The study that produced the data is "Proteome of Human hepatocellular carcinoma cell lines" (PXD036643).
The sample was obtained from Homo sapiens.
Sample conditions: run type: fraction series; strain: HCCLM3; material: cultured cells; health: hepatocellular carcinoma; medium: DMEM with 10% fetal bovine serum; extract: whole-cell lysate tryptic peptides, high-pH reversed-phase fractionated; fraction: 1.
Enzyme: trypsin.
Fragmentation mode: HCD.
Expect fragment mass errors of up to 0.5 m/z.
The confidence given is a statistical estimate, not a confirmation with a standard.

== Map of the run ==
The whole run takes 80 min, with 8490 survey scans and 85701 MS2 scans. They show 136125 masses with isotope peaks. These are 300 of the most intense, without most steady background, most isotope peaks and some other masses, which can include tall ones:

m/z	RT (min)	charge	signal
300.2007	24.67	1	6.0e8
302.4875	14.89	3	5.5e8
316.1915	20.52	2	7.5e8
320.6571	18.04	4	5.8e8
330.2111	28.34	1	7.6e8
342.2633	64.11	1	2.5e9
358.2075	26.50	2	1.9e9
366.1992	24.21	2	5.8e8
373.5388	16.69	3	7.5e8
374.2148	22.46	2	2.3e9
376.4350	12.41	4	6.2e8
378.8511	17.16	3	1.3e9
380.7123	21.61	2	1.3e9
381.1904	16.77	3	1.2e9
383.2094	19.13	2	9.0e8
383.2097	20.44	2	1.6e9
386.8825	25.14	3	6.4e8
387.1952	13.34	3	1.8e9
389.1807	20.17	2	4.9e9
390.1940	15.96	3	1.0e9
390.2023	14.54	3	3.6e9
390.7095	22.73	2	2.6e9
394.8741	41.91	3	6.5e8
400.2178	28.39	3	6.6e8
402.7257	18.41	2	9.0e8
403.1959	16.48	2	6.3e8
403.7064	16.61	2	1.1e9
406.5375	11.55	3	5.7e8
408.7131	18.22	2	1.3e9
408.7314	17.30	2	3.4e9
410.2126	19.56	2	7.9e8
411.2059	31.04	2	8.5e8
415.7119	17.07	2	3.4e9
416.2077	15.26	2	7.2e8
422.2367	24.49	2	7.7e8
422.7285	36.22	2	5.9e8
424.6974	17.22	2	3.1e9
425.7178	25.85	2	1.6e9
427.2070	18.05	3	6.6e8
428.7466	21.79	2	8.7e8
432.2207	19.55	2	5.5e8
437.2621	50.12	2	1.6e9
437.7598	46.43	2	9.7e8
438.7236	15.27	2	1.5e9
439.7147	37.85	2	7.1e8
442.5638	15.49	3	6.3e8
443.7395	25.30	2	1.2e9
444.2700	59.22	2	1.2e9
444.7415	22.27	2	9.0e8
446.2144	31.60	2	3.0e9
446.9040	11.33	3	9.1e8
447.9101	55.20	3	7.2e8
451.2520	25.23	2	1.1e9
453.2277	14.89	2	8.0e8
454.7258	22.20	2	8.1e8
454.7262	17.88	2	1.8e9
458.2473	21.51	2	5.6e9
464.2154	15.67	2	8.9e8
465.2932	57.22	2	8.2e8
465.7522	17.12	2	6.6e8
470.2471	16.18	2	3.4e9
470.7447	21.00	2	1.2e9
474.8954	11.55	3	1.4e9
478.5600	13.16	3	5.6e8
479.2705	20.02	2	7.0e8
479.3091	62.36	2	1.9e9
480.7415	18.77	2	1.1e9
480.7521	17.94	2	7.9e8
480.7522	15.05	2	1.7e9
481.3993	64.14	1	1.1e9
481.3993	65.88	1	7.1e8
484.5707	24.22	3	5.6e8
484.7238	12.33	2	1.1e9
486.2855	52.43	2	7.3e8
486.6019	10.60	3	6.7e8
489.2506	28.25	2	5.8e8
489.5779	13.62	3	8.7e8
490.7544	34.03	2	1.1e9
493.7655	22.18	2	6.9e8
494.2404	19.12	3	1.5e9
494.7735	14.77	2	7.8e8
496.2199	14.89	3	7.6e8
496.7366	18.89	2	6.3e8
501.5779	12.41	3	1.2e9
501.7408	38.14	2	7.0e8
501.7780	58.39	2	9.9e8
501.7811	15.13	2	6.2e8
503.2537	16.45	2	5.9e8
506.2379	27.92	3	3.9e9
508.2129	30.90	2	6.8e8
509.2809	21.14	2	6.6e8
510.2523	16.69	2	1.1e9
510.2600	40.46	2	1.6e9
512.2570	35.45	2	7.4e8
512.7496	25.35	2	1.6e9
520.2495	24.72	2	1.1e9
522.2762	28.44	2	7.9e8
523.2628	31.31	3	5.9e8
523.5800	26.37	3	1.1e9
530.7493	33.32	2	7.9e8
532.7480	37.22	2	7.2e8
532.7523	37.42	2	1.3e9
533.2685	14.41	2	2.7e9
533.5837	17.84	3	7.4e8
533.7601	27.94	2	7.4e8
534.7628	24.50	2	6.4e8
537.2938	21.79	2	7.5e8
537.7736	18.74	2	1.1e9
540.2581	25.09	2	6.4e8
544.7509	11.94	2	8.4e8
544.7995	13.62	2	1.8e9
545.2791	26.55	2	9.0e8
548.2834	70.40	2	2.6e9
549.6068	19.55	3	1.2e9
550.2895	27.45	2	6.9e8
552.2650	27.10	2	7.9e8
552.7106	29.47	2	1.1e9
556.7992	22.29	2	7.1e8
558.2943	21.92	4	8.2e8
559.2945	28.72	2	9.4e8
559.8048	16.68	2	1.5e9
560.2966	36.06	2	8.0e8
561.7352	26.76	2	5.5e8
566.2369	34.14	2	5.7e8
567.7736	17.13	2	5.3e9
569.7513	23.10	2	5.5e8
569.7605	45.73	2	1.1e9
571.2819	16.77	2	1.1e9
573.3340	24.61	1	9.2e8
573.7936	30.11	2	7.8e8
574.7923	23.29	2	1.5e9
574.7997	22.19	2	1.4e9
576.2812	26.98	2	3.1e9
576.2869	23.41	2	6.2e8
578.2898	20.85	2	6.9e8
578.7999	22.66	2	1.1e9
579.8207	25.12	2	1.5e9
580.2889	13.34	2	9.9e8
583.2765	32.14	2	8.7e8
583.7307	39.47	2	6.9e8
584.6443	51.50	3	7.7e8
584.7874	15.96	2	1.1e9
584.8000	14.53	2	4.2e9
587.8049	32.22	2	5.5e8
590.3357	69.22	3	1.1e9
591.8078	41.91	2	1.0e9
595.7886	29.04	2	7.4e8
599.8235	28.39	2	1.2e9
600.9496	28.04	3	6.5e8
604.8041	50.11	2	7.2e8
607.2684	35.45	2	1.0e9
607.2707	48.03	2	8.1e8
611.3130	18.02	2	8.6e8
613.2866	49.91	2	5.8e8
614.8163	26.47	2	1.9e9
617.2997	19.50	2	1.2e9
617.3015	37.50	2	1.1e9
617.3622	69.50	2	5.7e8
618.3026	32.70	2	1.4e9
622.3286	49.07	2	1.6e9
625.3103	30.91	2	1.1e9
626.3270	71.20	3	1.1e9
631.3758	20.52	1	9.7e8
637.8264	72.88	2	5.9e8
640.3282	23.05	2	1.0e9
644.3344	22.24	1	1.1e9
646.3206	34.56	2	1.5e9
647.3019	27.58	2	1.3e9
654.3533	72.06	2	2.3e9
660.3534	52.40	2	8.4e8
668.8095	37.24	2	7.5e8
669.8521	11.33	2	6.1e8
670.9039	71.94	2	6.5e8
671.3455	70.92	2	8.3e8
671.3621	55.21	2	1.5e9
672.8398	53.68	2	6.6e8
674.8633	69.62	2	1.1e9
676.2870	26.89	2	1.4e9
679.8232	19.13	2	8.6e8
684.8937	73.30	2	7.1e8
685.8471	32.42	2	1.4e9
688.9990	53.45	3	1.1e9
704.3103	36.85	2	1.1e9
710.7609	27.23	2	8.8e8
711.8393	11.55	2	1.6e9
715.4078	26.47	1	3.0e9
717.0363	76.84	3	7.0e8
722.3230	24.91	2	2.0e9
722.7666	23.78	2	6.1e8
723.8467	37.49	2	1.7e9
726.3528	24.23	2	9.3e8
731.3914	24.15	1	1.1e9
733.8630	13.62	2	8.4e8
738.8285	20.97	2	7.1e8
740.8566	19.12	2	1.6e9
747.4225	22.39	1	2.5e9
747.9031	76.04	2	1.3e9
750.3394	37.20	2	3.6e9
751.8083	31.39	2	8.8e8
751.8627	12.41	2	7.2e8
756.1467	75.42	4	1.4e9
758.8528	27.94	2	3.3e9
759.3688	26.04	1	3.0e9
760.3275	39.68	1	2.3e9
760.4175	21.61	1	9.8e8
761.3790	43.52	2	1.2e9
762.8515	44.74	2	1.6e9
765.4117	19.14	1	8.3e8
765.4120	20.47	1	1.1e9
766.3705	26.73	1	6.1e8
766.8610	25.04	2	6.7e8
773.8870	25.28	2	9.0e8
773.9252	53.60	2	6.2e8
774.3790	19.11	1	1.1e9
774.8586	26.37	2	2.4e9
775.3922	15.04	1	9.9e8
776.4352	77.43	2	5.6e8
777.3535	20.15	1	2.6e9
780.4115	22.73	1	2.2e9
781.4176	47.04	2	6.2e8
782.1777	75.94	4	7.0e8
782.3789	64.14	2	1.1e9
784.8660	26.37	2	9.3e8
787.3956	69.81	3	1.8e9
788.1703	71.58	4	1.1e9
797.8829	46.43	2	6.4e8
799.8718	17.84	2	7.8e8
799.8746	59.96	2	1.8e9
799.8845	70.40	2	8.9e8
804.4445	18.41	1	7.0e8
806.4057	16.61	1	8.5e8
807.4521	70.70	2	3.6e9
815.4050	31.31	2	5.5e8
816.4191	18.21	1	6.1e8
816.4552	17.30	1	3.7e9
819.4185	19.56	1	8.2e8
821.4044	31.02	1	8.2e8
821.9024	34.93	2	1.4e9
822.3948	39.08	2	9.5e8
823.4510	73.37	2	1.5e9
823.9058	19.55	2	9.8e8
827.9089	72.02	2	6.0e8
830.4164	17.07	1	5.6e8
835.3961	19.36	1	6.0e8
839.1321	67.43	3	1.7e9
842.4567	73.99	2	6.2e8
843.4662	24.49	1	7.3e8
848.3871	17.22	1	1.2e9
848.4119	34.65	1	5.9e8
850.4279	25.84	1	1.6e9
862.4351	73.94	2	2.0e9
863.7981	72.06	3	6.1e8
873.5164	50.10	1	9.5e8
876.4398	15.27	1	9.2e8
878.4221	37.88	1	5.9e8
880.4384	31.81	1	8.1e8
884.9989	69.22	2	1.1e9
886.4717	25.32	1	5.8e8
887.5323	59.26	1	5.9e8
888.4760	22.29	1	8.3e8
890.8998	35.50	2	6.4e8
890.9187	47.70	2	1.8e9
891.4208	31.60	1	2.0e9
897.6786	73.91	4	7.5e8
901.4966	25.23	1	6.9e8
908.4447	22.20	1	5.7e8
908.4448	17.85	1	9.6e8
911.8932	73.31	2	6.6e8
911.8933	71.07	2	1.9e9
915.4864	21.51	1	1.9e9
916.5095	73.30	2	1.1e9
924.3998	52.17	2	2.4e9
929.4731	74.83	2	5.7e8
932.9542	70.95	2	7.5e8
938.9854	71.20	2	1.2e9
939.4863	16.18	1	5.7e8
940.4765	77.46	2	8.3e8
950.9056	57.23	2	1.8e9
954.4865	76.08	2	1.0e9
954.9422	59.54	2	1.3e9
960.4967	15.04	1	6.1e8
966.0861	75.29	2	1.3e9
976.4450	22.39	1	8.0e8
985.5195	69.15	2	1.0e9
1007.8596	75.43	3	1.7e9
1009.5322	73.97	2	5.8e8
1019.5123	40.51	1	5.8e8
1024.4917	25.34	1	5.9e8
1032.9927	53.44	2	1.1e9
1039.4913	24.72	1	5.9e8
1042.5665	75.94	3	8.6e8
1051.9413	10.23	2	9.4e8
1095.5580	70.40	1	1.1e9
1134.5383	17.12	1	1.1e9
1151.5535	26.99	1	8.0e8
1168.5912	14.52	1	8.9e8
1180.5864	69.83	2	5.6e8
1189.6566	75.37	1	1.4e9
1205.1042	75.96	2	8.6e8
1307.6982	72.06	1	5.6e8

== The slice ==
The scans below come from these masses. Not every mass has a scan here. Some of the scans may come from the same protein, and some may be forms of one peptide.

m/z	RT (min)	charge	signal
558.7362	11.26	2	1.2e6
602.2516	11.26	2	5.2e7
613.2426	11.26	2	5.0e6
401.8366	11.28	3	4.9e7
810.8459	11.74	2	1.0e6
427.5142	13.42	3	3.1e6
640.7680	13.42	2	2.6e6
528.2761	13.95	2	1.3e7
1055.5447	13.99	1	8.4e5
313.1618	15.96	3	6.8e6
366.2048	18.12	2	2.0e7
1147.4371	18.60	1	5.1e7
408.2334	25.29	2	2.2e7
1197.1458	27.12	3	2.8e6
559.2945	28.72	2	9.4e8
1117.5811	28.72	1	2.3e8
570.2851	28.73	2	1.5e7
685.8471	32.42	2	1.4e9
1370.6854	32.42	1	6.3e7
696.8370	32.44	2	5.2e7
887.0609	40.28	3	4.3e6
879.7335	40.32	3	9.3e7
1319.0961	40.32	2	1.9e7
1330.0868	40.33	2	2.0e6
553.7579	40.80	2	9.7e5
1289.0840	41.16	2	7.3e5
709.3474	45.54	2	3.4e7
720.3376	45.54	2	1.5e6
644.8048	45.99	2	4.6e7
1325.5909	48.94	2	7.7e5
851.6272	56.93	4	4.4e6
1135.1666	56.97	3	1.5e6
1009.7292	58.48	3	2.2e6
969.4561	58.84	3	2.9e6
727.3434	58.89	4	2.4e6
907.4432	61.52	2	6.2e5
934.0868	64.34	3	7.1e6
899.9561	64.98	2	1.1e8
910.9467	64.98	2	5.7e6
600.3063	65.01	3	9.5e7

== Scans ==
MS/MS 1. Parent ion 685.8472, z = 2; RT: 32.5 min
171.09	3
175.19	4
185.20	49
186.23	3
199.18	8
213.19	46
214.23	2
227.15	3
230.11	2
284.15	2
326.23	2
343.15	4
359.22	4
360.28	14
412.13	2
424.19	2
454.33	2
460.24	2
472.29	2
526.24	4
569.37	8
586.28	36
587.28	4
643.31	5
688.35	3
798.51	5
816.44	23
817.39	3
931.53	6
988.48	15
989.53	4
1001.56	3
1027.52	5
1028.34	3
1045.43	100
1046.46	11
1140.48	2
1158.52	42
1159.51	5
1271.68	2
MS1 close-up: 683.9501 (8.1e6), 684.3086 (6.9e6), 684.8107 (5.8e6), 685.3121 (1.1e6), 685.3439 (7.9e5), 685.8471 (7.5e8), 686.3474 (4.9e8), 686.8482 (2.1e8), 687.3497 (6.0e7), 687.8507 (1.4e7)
Annotation: y1 at 175.19, a2 at 185.20, b2 at 213.19, b3 at 326.23, y3-NH3 at 343.15, y3 at 360.28, y4-NH3 at 472.29, y5-NH3 at 569.37, y5 at 586.28, y5 isotope at 587.28, y7-H2O at 798.51, y7 at 816.44, y7 isotope at 817.39, y8 at 931.53, y9 at 988.48, y9 isotope at 989.53, y10-H2O at 1027.52, y10-H2O isotope at 1028.34, y10 at 1045.43, y10 isotope at 1046.46, y11-H2O at 1140.48, y11 at 1158.52, y11 isotope at 1159.51, y12 at 1271.68
ID: VLIGGDETPEGQR 0.99

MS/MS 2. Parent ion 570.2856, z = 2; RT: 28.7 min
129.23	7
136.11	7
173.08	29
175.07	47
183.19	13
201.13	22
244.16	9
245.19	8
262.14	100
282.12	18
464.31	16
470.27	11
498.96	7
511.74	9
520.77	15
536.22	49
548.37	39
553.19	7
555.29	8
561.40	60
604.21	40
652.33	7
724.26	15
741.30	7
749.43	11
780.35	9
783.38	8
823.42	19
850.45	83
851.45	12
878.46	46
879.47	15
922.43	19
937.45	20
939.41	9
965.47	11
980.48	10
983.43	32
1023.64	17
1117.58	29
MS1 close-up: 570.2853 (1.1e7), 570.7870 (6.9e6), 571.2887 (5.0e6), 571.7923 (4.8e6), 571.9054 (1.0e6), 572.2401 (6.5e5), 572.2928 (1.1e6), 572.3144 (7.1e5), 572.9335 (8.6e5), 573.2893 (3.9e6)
Annotation: a2 at 173.08, y1 at 175.07, b2-H2O at 183.19, b2 at 201.13, y2-H2O at 244.16, y2 at 262.14, b3-H2O at 282.12, y8++ at 470.27, y9-H2O++ at 511.74, y9++ at 520.77, b5 at 536.22, prec-H2O++ at 561.40, y5 at 604.21, y6-NH3 at 724.26, y6 at 741.30, b7 at 749.43, y7-NH3 at 823.42, a8 at 850.45, b8 at 878.46, b8 isotope at 879.47, y8-NH3 at 922.43, a9 at 937.45, y8 at 939.41, b9 at 965.47
ID: VTVVDVNESR with a sodium ion in place of a proton (+21.982 Da) (unlocalised) 0.90

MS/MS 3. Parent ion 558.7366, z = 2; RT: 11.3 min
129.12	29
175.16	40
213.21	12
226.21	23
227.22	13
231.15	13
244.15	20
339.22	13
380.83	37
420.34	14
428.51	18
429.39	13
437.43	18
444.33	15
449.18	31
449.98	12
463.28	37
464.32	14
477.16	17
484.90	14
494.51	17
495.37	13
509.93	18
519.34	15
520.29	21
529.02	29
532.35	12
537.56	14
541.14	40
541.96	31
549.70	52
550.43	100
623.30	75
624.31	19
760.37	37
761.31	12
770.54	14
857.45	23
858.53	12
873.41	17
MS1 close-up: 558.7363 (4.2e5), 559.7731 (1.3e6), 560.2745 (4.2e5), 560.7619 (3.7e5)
Annotation: y1 at 175.16, b2-H2O at 226.21, b2 at 244.15, b3-H2O at 339.22, y6++ at 380.83, y7++ at 437.43, y4 at 463.28, y4 isotope at 464.32, b4-NH3 at 477.16, prec-H2O++ at 549.70, y5 at 623.30, y5 isotope at 624.31, y6 at 760.37, y6 isotope at 761.31, y7 at 873.41
ID: QDLHC[+57.0215]GAC[+57.0215]R 0.99

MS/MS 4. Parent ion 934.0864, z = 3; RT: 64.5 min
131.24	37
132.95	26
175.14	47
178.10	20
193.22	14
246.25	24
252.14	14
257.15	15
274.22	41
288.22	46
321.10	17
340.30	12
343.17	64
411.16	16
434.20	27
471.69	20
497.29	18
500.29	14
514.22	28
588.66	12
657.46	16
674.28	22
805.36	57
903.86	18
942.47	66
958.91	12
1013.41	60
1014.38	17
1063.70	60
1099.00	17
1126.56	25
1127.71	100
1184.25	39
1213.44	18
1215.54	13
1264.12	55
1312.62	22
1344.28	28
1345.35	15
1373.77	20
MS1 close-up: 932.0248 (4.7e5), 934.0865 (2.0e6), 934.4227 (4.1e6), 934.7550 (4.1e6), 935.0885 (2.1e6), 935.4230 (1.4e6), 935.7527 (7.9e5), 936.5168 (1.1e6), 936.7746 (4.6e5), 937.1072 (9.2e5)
Annotation: none
ID: not identified

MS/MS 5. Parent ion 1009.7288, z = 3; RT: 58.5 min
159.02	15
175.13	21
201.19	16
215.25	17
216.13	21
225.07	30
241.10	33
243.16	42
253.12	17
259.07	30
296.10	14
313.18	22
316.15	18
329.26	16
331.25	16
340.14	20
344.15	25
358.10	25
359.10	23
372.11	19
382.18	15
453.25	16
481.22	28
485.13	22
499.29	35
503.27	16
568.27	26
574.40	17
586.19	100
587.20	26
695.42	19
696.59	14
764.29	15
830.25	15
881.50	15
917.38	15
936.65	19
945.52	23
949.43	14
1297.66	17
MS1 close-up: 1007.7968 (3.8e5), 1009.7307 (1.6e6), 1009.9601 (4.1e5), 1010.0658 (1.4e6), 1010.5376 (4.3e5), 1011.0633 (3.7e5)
Annotation: y2-H2O at 225.07, b3-H2O at 241.10, y2 at 243.16, b3 at 259.07, b4-H2O or y3-H2O at 340.14, y3 or b4 at 358.10, y5-H2O at 568.27, y5 at 586.19, y5 isotope at 587.20, y8 at 917.38
ID: GNSVEELEEMDSQDAEMTNTTEPMDHS at M+1 0.55

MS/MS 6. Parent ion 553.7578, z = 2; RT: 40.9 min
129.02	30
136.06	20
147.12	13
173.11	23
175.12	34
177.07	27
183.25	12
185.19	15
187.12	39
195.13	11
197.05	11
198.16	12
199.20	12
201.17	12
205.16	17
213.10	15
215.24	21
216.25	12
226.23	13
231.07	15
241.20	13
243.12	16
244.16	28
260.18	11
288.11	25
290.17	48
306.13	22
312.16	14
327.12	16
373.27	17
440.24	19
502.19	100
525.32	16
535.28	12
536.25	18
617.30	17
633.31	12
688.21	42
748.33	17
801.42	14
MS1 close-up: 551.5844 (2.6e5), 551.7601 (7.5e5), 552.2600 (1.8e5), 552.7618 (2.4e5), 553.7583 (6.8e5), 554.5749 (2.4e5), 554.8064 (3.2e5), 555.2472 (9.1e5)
Annotation: y1 at 175.12, a2 at 177.07, b2-H2O at 187.12, b2 at 205.16, b3-H2O at 288.11, y2 at 290.17, b3 at 306.13, y4 at 502.19, y9++ at 525.32, y5 at 617.30, y6 at 688.21, y7 at 801.42
ID: GFTIADPDDR 0.99

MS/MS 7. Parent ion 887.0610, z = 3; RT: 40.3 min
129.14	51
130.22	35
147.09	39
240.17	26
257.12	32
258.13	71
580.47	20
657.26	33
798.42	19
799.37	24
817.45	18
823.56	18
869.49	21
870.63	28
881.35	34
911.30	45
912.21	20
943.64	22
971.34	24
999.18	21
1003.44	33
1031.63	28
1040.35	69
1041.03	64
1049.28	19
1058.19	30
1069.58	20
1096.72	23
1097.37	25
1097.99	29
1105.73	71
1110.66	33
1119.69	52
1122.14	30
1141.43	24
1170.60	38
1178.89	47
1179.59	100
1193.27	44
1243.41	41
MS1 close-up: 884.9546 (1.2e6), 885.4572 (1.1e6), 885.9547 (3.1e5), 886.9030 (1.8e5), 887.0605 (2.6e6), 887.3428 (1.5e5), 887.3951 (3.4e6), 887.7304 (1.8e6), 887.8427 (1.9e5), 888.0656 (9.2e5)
Annotation: y1-H2O at 129.14, y1 at 147.09, y2-H2O at 257.12, y5 at 580.47, y8 at 823.56, b15++ at 870.63, prec-H2O+++ at 881.35, b8 at 911.30, b8 isotope at 912.21, y17++ at 943.64, b19-H2O++ at 1031.63, b19++ at 1040.35, y19-H2O++ at 1049.28, y19++ at 1058.19, b21-H2O++ at 1110.66, b21++ at 1119.69, y20++ at 1122.14, b10 at 1141.43, y21++ at 1179.59, b22++ at 1193.27
ID: DGEDQTQDTELVETRPAGDGTFQK with a sodium ion in place of a proton (+21.982 Da) (unlocalised) 0.90

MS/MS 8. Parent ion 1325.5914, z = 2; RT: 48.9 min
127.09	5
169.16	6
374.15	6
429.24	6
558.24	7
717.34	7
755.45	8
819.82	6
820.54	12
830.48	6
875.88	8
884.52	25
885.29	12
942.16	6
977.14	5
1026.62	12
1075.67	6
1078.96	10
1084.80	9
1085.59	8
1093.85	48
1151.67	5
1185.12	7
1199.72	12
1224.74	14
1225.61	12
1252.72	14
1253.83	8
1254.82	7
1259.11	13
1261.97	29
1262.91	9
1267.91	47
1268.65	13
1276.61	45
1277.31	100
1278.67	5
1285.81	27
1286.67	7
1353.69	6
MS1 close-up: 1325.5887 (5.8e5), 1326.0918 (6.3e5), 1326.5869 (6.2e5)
Annotation: a2 at 127.09, y4 at 374.15, y9 at 717.34, y16++ at 755.45, y17++ at 819.82, y10 at 830.48, y18++ at 884.52, y19++ at 942.16, y12 at 1026.62, y22-H3PO4++ at 1093.85, y24-H3PO4++ or b11-H3PO4 at 1199.72, y14 at 1224.74, y14 isotope at 1225.61, prec-H3PO4++ at 1276.61, y15 at 1353.69
ID: GPPDFSS[+79.9663]DEEREPTPVLGSGAAAAGR 0.50; GPPDFS[+79.9663]SDEEREPTPVLGSGAAAAGR 0.30
Localization is not certain.

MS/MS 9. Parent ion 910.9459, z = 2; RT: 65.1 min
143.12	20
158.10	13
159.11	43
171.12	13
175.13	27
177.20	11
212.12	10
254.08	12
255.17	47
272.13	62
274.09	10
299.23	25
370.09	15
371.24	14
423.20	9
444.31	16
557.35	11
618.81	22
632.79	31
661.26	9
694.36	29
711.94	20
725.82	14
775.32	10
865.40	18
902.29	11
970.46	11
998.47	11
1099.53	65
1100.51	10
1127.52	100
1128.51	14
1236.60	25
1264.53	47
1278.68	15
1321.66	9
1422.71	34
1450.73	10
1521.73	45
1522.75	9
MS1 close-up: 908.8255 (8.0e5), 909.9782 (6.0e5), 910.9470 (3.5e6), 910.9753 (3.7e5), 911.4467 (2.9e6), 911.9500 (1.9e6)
Annotation: a2 at 143.12, y1-NH3 at 158.10, imm. W at 159.11, b2 at 171.12, y1 at 175.13, y2-H2O at 254.08, y2-NH3 at 255.17, y2 at 272.13, b3 at 299.23, b4 at 370.09, y3 at 371.24, y4 at 557.35, b11++ at 632.79, y5 at 694.36, b12++ at 725.82, b13++ at 775.32, a10 at 1099.53, b10 at 1127.52, b10 isotope at 1128.51, a11 at 1236.60, b11 at 1264.53, y10-NH3 at 1321.66, a12 at 1422.71, b12 at 1450.73, a13 at 1521.73, y12 at 1522.75
ID: AVQALC[+57.0215]AVYEHWVPR plus a sodium ion in place of a proton (+21.982 Da), site not determined 0.90

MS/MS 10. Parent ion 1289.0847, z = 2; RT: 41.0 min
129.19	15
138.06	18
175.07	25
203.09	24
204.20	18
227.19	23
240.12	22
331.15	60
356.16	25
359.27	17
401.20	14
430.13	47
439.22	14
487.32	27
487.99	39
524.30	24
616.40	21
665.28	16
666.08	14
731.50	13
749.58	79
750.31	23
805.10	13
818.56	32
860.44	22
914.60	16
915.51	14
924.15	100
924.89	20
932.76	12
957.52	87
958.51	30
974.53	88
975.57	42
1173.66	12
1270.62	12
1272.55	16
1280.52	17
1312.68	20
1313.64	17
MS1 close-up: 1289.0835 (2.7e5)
Annotation: y1 or a1 at 175.07, b1 at 203.09, b2 at 331.15, y3 at 359.27, b3 at 430.13, b4 at 487.32, b5 at 616.40, y12++ or y6-H2O at 665.28, b6 at 731.50, y14++ at 749.58, y15-H2O++ at 805.10, y8-NH3 at 860.44, y17++ at 924.15, y9-NH3 at 957.52, y9-NH3 isotope at 958.51, y9 at 974.53, y9 isotope at 975.57, y12-NH3 at 1312.68, y12-NH3 isotope at 1313.64
ID: [+42.0106]-C[+57.0215]QVGEDYGEPAPEEPPPAPRPSR 0.99

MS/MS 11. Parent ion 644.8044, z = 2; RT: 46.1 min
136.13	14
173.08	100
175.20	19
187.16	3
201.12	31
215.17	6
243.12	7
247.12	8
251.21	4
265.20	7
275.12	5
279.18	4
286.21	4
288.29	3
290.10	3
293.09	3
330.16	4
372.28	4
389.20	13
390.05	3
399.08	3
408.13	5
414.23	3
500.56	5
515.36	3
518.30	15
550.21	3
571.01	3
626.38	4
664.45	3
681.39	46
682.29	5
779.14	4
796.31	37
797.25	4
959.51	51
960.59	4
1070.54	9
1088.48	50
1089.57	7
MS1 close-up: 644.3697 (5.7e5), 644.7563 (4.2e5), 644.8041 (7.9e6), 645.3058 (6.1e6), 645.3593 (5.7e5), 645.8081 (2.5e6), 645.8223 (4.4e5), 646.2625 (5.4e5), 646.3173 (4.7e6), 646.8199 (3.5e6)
Annotation: none
ID: not identified

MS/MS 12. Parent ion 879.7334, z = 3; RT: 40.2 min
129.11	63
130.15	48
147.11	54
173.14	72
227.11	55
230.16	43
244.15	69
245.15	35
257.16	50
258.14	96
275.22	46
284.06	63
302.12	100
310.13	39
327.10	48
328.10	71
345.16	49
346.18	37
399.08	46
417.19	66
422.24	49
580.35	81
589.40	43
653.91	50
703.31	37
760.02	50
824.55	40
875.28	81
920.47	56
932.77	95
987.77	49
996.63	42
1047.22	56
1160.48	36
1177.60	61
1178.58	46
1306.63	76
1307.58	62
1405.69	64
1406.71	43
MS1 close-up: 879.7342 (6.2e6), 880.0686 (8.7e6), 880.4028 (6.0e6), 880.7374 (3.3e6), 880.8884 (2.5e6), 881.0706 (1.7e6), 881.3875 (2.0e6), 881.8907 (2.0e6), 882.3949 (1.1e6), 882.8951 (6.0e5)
Against scan 7, this peptide measures about 21.98 Da lighter. Recurring here: that scan's y1 and y5. Moved by the same mass, divided by the ion's charge: that scan's y17++ to 932.77, y19++ to 1047.22.
Annotation: y1-H2O at 129.11, y1 at 147.11, b2 at 173.14, y2-H2O at 257.16, y2 at 275.22, b3-H2O at 284.06, b3 at 302.12, b4-H2O at 399.08, b4 at 417.19, y3 at 422.24, y5 at 580.35, y11++ at 589.40, y12++ at 653.91, y13++ at 703.31, y14++ at 760.02, y15++ at 824.55, y16++ at 875.28, y9 at 920.47, y17++ at 932.77, y18++ at 996.63, y19++ at 1047.22, y11 at 1177.60, y11 isotope at 1178.58, y12 at 1306.63, y12 isotope at 1307.58, y13 at 1405.69, y13 isotope at 1406.71
ID: DGEDQTQDTELVETRPAGDGTFQK 0.99

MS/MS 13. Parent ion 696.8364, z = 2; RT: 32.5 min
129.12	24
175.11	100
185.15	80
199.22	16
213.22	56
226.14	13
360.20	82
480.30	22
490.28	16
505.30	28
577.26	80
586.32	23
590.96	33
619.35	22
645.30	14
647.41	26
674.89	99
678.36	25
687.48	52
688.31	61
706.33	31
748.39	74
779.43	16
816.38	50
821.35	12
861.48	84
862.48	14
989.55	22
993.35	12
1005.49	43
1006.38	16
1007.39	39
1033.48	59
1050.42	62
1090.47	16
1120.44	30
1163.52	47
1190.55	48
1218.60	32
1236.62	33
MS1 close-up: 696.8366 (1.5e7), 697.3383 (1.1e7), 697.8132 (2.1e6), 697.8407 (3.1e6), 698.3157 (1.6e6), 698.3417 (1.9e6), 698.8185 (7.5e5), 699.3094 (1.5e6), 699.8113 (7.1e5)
Relative to scan 1, the neutral mass is about 21.98 Da heavier. The peaks in common include scan 1's b2, y1, y3, y5 and y7.
Annotation: y1 at 175.11, a2 at 185.15, b2 at 213.22, y3 at 360.20, b6 at 577.26, y5 at 586.32, y11++ at 590.96, y12++ at 647.41, a7 at 678.36, y6 at 687.48, b7 at 706.33, a8 at 779.43, y7 at 816.38, y9-NH3 at 993.35, b10 at 1033.48, b11 at 1090.47, b12 at 1218.60
ID: VLIGGDETPEGQR and a sodium ion in place of a proton (+21.982 Da), position not fixed by the fragments 0.90

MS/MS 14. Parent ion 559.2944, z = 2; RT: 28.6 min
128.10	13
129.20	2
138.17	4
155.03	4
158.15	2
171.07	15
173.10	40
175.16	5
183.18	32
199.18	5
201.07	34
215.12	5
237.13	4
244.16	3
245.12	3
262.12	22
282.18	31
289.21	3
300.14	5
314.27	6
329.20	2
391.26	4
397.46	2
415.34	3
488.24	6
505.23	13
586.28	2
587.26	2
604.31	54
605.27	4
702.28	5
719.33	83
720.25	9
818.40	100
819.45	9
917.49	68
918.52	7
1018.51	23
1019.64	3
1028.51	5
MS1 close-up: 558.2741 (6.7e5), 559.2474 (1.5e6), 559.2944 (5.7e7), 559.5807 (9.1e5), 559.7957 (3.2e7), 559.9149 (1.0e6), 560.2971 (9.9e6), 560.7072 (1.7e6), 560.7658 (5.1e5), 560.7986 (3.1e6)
Relative to scan 2, this peptide measures about 21.98 Da lighter. Shared peaks include scan 2's b2, y1, y2 and y5. Moved by the same mass: that scan's y6 to 719.33, y8 to 917.49.
Annotation: y1-NH3 at 158.15, a2 at 173.10, y1 at 175.16, b2-H2O at 183.18, b2 at 201.07, y2-H2O at 244.16, y2-NH3 at 245.12, y2 at 262.12, b3-H2O at 282.18, b3 at 300.14, y3 at 391.26, y4-NH3 at 488.24, y4 at 505.23, y5-H2O at 586.28, y5 at 604.31, y5 isotope at 605.27, y6-NH3 at 702.28, y6 at 719.33, y6 isotope at 720.25, y7 at 818.40, y7 isotope at 819.45, y8 at 917.49, y8 isotope at 918.52, y9 at 1018.51, y9 isotope at 1019.64
ID: VTVVDVNESR 0.99

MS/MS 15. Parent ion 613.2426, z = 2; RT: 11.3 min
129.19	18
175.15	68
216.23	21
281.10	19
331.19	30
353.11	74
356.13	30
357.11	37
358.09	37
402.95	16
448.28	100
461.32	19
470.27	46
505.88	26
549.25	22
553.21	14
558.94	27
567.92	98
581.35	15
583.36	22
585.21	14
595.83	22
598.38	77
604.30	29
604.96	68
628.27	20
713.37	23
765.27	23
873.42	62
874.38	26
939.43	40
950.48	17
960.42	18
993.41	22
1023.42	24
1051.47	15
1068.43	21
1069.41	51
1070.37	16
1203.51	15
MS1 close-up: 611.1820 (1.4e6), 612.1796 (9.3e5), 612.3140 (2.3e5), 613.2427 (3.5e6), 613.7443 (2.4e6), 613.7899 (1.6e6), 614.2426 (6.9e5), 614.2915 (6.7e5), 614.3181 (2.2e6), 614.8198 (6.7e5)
Annotation: none
ID: unassigned

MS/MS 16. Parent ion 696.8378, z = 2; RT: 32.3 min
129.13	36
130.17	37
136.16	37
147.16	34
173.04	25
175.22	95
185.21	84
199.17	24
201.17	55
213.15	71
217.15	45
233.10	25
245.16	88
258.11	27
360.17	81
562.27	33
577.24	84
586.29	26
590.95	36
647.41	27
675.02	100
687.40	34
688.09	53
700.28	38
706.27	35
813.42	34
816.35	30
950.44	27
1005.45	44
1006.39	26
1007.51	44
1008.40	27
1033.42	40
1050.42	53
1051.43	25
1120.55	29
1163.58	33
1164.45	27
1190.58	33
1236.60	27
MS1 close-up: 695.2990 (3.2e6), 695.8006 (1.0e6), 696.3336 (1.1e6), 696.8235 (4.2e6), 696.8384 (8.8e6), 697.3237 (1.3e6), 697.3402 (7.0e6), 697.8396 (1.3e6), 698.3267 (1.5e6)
Same precursor as scan 13 and at about the same time. The peaks in common include that scan's b10, y1, y3, y5, y6, y7, y11++ and y12++.
Annotation: y1 at 175.22, a2 at 185.21, b2 at 213.15, y3 at 360.17, b6 at 577.24, y5 at 586.29, y11++ at 590.95, y12++ at 647.41, y6 at 687.40, prec-H2O++ at 688.09, b7 at 706.27, y7 at 816.35, b10 at 1033.42
ID: VLIGGDETPEGQR and a sodium ion in place of a proton (+21.982 Da), position not fixed by the fragments 0.90

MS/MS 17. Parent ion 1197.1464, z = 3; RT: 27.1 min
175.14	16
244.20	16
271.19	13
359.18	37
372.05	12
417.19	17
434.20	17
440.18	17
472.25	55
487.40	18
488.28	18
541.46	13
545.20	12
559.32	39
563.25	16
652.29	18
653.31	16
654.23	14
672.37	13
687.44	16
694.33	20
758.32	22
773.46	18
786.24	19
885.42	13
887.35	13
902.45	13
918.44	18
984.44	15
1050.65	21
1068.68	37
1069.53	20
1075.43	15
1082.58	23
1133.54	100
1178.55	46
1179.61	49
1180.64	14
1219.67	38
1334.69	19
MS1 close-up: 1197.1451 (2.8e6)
Annotation: y1 at 175.14, y2-H2O or y4++ at 244.20, y3 at 359.18, b4-H2O at 472.25, y4 at 487.40, y6 at 672.37, y7 at 773.46, y17++ at 918.44, y20++ at 1068.68, y12 at 1219.67, y13 at 1334.69
ID: NSC[+57.0215]QDSEADEETSPGFDEQEDGSSSQTANKPSR 0.90

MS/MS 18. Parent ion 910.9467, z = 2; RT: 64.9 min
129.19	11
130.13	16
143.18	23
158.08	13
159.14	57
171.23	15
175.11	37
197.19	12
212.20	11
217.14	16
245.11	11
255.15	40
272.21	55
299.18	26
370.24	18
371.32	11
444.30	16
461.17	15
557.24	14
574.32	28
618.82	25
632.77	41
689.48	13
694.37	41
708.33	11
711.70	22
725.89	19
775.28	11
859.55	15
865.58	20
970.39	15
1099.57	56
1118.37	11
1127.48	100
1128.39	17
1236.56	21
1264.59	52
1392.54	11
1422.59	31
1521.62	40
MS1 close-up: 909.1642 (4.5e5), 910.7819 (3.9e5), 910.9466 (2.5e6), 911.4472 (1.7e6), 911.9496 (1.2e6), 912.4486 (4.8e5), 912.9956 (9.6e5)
Same precursor as scan 9 and at about the same time. Shared peaks include that scan's b11, b11++, b12++, b13++, y1, y2, y4 and y5.
Annotation: a2 at 143.18, y1-NH3 at 158.08, imm. W at 159.14, b2 at 171.23, y1 at 175.11, y2-NH3 at 255.15, y2 at 272.21, b3 at 299.18, b4 at 370.24, y4 at 557.24, b11++ at 632.77, y5 at 694.37, b12++ at 725.89, b13++ at 775.28, a10 at 1099.57, b10 at 1127.48, b10 isotope at 1128.39, a11 at 1236.56, b11 at 1264.59
ID: AVQALC[+57.0215]AVYEHWVPR + a sodium ion in place of a proton (+21.982 Da) (site open) 0.90

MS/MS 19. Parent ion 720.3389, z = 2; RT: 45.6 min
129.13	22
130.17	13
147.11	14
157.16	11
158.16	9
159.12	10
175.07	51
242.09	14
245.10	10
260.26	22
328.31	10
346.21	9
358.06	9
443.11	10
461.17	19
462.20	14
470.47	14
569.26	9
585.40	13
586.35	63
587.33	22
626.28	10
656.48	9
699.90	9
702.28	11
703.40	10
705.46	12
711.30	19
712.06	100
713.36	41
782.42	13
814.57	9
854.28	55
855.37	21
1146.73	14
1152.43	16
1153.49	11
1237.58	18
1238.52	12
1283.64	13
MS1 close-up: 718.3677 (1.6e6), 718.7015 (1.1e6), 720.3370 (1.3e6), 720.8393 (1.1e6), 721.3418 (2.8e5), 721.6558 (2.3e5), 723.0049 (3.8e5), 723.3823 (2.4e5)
Annotation: none
ID: unknown

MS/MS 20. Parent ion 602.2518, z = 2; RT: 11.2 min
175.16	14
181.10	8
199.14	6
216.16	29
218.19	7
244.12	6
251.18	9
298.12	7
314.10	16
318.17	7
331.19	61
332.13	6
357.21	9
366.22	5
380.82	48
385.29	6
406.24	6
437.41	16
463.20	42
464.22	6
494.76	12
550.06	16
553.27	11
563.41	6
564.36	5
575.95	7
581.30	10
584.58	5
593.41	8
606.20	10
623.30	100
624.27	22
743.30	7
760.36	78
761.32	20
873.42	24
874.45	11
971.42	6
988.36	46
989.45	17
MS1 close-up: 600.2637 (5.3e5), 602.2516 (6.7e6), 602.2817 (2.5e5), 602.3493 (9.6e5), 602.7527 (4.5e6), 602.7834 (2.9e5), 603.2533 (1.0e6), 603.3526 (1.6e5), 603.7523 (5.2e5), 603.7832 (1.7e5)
Against scan 3, the neutral mass is about 87.03 Da heavier. The two peak together, so the shorter may have broken off the longer in the ion source. The peaks in common include scan 3's y1, y4, y5, y6, y6++, y7 and y7++. Moved by the same mass: that scan's b2 to 331.19 (b3 here).
Annotation: y1 at 175.16, b2-NH3 at 199.14, b2 at 216.16, b3-NH3 at 314.10, y2-NH3 at 318.17, b3 at 331.19, y6++ at 380.82, y3 at 406.24, y7++ at 437.41, y4 at 463.20, y4 isotope at 464.22, y8++ at 494.76, a5 at 553.27, b5-H2O at 563.41, b5 at 581.30, prec-H2O++ at 593.41, y5-NH3 at 606.20, y5 at 623.30, y5 isotope at 624.27, y6-NH3 at 743.30, y6 at 760.36, y6 isotope at 761.32, y7 at 873.42, y7 isotope at 874.45, y8-NH3 at 971.42, y8 at 988.36, y8 isotope at 989.45
ID: SQDLHC[+57.0215]GAC[+57.0215]R 0.99

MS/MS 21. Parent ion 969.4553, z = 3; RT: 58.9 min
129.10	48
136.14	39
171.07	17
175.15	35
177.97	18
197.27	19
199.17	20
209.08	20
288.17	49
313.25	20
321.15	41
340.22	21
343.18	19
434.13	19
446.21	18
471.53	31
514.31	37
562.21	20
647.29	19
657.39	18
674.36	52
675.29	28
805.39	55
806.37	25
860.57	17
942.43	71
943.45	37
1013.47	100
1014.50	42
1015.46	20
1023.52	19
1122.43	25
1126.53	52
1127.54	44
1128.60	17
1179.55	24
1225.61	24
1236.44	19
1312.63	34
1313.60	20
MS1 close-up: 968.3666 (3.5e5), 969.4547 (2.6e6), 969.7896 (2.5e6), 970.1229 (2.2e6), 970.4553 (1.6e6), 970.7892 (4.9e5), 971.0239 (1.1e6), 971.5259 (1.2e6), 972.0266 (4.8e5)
Annotation: imm. Y at 136.14, y1 at 175.15, y3++ at 209.08, y2 at 288.17, y4 at 514.31, b4 at 562.21, a5 at 647.29, y5 at 674.36, y6 at 805.39, y6 isotope at 806.37, y7 at 942.43, y7 isotope at 943.45, y8 at 1013.47, y8 isotope at 1014.50, b9 at 1023.52, b10 at 1122.43, y9 at 1126.53, y9 isotope at 1127.54, b11 at 1179.55, y10 at 1225.61, b12 or b23-H2O++ at 1236.44, y11 at 1312.63, y11 isotope at 1313.60
ID: KIC[+57.0215]C[+57.0215]IGAGYVGGPTC[+57.0215]SVIAHMC[+57.0215]PEIR 0.99

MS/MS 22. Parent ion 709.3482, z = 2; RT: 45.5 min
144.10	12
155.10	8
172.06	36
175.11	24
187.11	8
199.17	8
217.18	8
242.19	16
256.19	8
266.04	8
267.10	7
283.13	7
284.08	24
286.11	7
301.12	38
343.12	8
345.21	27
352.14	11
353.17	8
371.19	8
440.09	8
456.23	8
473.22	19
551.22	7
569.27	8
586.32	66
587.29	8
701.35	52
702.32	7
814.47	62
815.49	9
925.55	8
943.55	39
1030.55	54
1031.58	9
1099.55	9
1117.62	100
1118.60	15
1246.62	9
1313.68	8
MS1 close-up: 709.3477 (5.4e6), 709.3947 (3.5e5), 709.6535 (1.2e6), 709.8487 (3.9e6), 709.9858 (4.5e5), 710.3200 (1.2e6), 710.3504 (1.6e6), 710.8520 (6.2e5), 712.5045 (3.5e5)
Annotation: a2 at 144.10, b2-NH3 at 155.10, b2 at 172.06, y1 at 175.11, b3-H2O at 283.13, b3-NH3 at 284.08, b3 at 301.12, y3 at 345.21, b4-NH3 at 371.19, y4-NH3 at 456.23, y4 at 473.22, y5-NH3 at 569.27, y5 at 586.32, y6 at 701.35, y6 isotope at 702.32, y7 at 814.47, y7 isotope at 815.49, y8-H2O at 925.55, y8 at 943.55, y9 at 1030.55, y9 isotope at 1031.58, y10-H2O at 1099.55, y10 at 1117.62, y10 isotope at 1118.60, y11 at 1246.62
ID: NGESSELDLQGIR 0.99

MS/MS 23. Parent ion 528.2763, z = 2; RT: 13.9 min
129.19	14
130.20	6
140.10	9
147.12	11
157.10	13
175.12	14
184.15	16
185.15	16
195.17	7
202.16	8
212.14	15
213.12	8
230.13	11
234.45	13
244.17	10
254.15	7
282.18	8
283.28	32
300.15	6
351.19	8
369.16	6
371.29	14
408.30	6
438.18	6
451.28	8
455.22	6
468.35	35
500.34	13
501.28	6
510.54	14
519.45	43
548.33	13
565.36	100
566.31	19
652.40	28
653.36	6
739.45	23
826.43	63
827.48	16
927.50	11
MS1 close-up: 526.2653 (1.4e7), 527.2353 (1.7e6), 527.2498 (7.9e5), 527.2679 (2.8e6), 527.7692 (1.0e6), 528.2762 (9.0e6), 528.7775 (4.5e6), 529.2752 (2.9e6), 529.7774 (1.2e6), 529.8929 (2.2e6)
Annotation: y1-H2O at 157.10, y1 at 175.12, a2 at 202.16, b2-H2O at 212.14, b2 at 230.13, y5++ at 283.28, b3-NH3 at 300.15, y3 at 371.29, y4-NH3 at 451.28, y9-H2O++ at 455.22, y4 at 468.35, prec-H2O++ at 519.45, y5-NH3 at 548.33, y5 at 565.36, y5 isotope at 566.31, y6 at 652.40, y6 isotope at 653.36, y7 at 739.45, y8 at 826.43, y8 isotope at 827.48, y9 at 927.50
ID: QTSSSPPPVR 0.99

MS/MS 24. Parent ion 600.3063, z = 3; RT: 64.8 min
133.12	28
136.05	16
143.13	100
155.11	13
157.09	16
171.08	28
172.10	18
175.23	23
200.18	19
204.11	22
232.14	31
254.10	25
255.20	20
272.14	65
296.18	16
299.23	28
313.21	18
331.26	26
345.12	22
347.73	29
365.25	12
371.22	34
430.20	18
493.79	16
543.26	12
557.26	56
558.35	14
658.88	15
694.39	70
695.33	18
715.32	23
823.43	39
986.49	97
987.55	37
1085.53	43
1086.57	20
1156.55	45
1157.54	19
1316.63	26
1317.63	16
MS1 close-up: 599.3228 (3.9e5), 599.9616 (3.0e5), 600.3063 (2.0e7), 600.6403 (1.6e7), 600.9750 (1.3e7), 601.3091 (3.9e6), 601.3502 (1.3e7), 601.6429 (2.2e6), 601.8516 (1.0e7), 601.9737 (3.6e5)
Compared with scan 9, this peptide measures about 21.98 Da lighter. The peaks in common include scan 9's b2, b3, y1, y2, y3, y4 and y5.
Annotation: imm. Y at 136.05, a2 at 143.13, y1-H2O at 157.09, b2 at 171.08, y1 at 175.23, y2-H2O at 254.10, y2 at 272.14, b3 at 299.23, y5++ at 347.73, y3 at 371.22, y7++ at 493.79, y8++ at 543.26, y4 at 557.26, y4 isotope at 558.35, y10++ at 658.88, y5 at 694.39, y5 isotope at 695.33, y11++ or b12++ at 715.32, y6 at 823.43, y7 at 986.49, y7 isotope at 987.55, y8 at 1085.53, y8 isotope at 1086.57, y9 at 1156.55, y9 isotope at 1157.54, y10 at 1316.63, y10 isotope at 1317.63
ID: AVQALC[+57.0215]AVYEHWVPR 0.99

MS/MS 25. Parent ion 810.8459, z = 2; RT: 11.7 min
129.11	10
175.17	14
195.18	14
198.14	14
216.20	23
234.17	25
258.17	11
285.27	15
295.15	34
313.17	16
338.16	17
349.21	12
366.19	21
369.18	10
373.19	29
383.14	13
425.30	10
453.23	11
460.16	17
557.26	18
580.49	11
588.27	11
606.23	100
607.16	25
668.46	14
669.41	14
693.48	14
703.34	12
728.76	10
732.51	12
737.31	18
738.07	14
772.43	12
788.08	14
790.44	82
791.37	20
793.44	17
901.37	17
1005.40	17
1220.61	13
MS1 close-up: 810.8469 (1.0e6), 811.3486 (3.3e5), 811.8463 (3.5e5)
Annotation: y1-H2O at 129.11, y2-H2O at 216.20, y2 at 234.17, b4-NH3 at 313.17, y3 at 349.21, a5 at 373.19, b5-H2O at 383.14, a6 or y8++ at 460.16, a7 or y5-H2O at 588.27, y5 at 606.23, y5 isotope at 607.16, y6 at 693.48, b8 at 703.34, y7-H2O at 772.43, y7 at 790.44, y7 isotope at 791.37, y8-NH3 at 901.37, y9 at 1005.40, y11 at 1220.61
ID: QGGSASQSQPSPC[+57.0215]DSK 0.99

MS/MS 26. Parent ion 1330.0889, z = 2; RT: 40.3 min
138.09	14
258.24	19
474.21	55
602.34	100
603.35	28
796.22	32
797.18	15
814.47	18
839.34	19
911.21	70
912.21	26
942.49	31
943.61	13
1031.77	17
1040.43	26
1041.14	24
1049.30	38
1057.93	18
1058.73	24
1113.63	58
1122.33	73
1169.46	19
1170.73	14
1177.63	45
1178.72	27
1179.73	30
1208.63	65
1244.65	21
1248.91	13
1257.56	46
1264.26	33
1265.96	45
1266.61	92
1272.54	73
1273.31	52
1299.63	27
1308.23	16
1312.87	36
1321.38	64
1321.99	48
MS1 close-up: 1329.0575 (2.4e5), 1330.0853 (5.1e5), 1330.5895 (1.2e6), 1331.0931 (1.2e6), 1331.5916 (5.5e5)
Annotation: y2-NH3 at 258.24, b8 at 911.21, b8 isotope at 912.21, b19++ at 1040.43, y19++ at 1057.93, y20++ at 1122.33, y21-H2O++ at 1170.73, y11 at 1177.63, y11 isotope at 1178.72, y21++ at 1179.73, y23++ at 1272.54, prec-H2O++ at 1321.38, prec-NH3++ at 1321.99
ID: DGEDQTQDTELVETRPAGDGTFQK with a sodium ion in place of a proton (+21.982 Da) (unlocalised) 0.40

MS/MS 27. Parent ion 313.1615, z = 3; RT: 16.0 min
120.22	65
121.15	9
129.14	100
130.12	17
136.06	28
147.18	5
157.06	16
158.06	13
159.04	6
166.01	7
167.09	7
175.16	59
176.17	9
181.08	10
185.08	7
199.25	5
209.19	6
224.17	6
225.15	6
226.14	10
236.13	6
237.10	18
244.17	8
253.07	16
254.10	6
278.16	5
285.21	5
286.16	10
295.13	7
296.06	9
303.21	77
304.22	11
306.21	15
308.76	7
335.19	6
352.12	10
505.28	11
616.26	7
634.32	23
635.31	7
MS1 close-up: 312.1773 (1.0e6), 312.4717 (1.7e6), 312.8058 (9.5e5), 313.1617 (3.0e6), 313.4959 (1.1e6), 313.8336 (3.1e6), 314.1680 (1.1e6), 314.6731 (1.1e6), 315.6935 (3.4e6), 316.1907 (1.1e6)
Annotation: imm. F at 120.22, y1-H2O at 157.06, y1 at 175.16, y4-H2O++ at 244.17, y4++ at 253.07, y2-H2O at 285.21, b3-H2O or y2-NH3 at 286.16, y2 at 303.21, y5-H2O++ at 308.76, y4 at 505.28, y5 at 634.32, b6 at 635.31
ID: FGVESDKR 0.99

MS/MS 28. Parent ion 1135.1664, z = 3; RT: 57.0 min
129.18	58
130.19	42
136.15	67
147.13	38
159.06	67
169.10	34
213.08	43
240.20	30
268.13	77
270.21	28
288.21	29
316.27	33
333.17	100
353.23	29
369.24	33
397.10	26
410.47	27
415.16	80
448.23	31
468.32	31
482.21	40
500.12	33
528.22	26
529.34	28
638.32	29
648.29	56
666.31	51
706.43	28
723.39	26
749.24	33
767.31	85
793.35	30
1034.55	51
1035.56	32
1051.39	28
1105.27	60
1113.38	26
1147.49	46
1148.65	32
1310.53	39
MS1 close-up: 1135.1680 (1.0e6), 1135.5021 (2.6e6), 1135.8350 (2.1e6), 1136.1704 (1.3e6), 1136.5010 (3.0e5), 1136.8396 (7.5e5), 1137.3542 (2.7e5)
Annotation: y1-H2O at 129.18, imm. Y at 136.15, y1 at 147.13, imm. W at 159.06, y2 at 333.17, b4-H2O or y6++ at 397.10, b4 at 415.16, y3 at 448.23, b9++ at 482.21, b5 at 529.34, a6 at 638.32, b6-H2O at 648.29, b6 at 666.31, y5 at 706.43, b7 at 767.31, y6 at 793.35, b10 at 1034.55, b10 isotope at 1035.56, y8 at 1051.39, b11 at 1147.49, b11 isotope at 1148.65, b12 at 1310.53
ID: TPDTNHTPVALYPDSDLEKEEEESEEDWK 0.99

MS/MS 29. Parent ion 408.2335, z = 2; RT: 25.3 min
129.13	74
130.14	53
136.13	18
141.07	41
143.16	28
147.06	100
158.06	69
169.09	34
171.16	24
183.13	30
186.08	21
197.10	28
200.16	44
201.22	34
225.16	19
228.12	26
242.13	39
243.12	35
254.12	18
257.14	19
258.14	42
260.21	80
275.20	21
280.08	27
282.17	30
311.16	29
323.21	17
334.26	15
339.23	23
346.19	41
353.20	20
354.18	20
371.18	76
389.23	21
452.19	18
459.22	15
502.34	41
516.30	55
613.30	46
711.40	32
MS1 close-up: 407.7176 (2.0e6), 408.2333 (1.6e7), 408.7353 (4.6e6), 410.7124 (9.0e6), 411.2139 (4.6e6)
Annotation: none
ID: no reliable match

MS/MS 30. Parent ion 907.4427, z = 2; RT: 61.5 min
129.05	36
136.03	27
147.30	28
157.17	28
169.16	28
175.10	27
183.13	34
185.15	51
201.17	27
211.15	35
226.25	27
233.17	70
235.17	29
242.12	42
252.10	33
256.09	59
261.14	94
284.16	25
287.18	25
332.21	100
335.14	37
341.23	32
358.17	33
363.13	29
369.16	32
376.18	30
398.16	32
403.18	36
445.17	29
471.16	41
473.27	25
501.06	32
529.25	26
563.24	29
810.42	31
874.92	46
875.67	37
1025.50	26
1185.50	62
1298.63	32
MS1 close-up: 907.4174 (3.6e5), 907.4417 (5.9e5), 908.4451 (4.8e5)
Annotation: y1-H2O at 129.05, y1 at 147.30, a2 at 233.17, b2 at 261.14, b3 at 332.21, y3 at 335.14, b4 at 445.17, y5 at 563.24, y7 at 810.42, y9 at 1025.50, y10 at 1185.50, y11 at 1298.63
ID: LFALAIC[+57.0215]SQC[+57.0215]SDISTK 0.99

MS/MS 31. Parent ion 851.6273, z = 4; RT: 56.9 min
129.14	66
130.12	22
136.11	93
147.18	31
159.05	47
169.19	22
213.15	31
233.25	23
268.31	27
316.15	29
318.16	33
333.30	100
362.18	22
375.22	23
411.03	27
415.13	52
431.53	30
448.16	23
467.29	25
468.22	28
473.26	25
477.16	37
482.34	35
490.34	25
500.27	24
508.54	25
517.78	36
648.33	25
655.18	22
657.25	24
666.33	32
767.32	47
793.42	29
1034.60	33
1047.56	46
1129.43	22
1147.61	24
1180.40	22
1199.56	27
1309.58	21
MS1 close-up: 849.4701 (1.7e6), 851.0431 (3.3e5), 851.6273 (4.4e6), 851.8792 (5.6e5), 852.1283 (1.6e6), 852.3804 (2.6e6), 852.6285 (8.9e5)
The same neutral mass as scan 28, at another charge and at about the same time. Shared peaks include scan 28's b7, b9++, b10, b11, y1, y2, y3 and y6.
Annotation: y1-H2O at 129.14, imm. Y at 136.11, y1 at 147.18, imm. W at 159.05, y2-NH3 at 316.15, y2 at 333.30, b4 at 415.13, y3 at 448.16, b9++ at 482.34, b10++ at 517.78, b6-H2O at 648.33, b6 at 666.33, b7 at 767.32, y6 at 793.42, b10 at 1034.60, y17++ at 1047.56, y18++ at 1129.43, b11 at 1147.61, y9 at 1180.40, y10 at 1309.58
ID: TPDTNHTPVALYPDSDLEKEEEESEEDWK 0.90

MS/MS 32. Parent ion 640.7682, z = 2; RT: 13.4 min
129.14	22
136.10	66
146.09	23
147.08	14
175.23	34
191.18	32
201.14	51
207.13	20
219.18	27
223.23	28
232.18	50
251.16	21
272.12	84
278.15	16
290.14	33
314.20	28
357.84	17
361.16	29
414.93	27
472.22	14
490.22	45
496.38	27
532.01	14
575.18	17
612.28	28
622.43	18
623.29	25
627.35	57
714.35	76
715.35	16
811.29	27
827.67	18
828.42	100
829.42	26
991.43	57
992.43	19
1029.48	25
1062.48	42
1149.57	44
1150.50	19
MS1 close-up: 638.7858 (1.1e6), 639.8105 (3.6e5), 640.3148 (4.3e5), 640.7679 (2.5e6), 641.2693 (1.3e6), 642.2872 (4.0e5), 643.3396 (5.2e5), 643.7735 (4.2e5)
Annotation: imm. Y at 136.10, y1 at 175.23, a2 at 191.18, b2-H2O at 201.14, b2 at 219.18, y2 at 232.18, b3-H2O at 272.12, b3 at 290.14, y5++ at 314.20, y6++ at 357.84, y3 at 361.16, y7++ at 414.93, y4-H2O at 472.22, y4 at 490.22, y8++ at 496.38, y9++ at 532.01, y10++ at 575.18, y5 at 627.35, y6 at 714.35, y6 isotope at 715.35, y7-NH3 at 811.29, y7 at 828.42, y7 isotope at 829.42, y8 at 991.43, y8 isotope at 992.43, y9 at 1062.48, y10 at 1149.57, y10 isotope at 1150.50
ID: MSAYNSHEEGR 0.99

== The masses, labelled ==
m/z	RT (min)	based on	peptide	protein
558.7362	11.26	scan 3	QDLHC[+57.0215]GAC[+57.0215]R	CNPY2
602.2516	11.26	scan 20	SQDLHC[+57.0215]GAC[+57.0215]R	CNPY2
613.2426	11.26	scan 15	unknown	-
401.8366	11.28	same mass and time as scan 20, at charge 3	SQDLHC[+57.0215]GAC[+57.0215]R	CNPY2
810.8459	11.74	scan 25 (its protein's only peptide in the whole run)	QGGSASQSQPSPC[+57.0215]DSK	BCL9 (rests on one peptide)
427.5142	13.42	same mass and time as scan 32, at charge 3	MSAYNSHEEGR	AGL
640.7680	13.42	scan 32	MSAYNSHEEGR	AGL
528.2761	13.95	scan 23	QTSSSPPPVR	SRRM1
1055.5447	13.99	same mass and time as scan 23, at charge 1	QTSSSPPPVR	SRRM1
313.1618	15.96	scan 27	FGVESDKR	PCM1
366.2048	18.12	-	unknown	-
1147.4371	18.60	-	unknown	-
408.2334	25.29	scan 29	unknown	-
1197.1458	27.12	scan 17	NSC[+57.0215]QDSEADEETSPGFDEQEDGSSSQTANKPSR	PARG
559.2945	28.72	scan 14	VTVVDVNESR	UGDH
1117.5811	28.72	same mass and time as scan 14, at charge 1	VTVVDVNESR	UGDH
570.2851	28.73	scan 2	VTVVDVNESR and a sodium ion in place of a proton (+21.982 Da), position not fixed by the fragments	UGDH
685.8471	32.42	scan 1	VLIGGDETPEGQR	UGDH
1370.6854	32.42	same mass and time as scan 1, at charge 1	VLIGGDETPEGQR	UGDH
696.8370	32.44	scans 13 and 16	VLIGGDETPEGQR with a sodium ion in place of a proton (+21.982 Da) (unlocalised)	UGDH
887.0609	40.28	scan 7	DGEDQTQDTELVETRPAGDGTFQK plus a sodium ion in place of a proton (+21.982 Da), site not determined	HLA-A (or a close relative)
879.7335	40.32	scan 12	DGEDQTQDTELVETRPAGDGTFQK	HLA-A (or a close relative)
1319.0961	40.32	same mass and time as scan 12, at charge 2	DGEDQTQDTELVETRPAGDGTFQK	HLA-A (or a close relative)
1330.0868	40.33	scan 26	DGEDQTQDTELVETRPAGDGTFQK and a sodium ion in place of a proton (+21.982 Da), position not fixed by the fragments (only a guess)	HLA-A (or a close relative), if the peptide is right
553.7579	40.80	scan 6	GFTIADPDDR	RO60
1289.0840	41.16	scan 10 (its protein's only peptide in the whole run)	[+42.0106]-C[+57.0215]QVGEDYGEPAPEEPPPAPRPSR	CTU2 (rests on one peptide)
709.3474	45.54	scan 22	NGESSELDLQGIR	CNPY2
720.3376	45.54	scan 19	unknown	-
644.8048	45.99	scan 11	unknown	-
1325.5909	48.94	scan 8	GPPDFSS[+79.9663]DEEREPTPVLGSGAAAAGR (site uncertain)	TMPO
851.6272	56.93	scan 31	TPDTNHTPVALYPDSDLEKEEEESEEDWK	NFKBIB
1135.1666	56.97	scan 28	TPDTNHTPVALYPDSDLEKEEEESEEDWK	NFKBIB
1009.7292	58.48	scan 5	GNSVEELEEMDSQDAEMTNTTEPMDHS at M+1 (uncertain)	VCPIP1, if the peptide is right
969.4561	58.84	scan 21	KIC[+57.0215]C[+57.0215]IGAGYVGGPTC[+57.0215]SVIAHMC[+57.0215]PEIR	UGDH
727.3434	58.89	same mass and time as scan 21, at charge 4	KIC[+57.0215]C[+57.0215]IGAGYVGGPTC[+57.0215]SVIAHMC[+57.0215]PEIR	UGDH
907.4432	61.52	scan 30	LFALAIC[+57.0215]SQC[+57.0215]SDISTK	RO60
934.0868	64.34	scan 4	unknown	-
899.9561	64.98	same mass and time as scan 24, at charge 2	AVQALC[+57.0215]AVYEHWVPR	UGDH
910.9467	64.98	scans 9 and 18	AVQALC[+57.0215]AVYEHWVPR and a sodium ion in place of a proton (+21.982 Da), position not fixed by the fragments	UGDH
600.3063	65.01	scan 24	AVQALC[+57.0215]AVYEHWVPR	UGDH

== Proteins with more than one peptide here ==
- Scans 1, 2, 9, 13, 14, 16, 18, 21 and 24: 4 peptides of UDP-glucose 6-dehydrogenase (UGDH, O60701). These scans cover residues 6-41 and 178-205 of its 494 residues.
- Scans 3, 20 and 22: 3 peptides of Protein canopy homolog 2 (CNPY2, Q9Y2B0). These scans cover residues 23-32 and 112-124 of its 182 residues.
- Scans 6 and 30: 2 peptides of RNA-binding protein RO60 (RO60, P10155). These scans cover residues 93-108 and 505-514 of its 538 residues.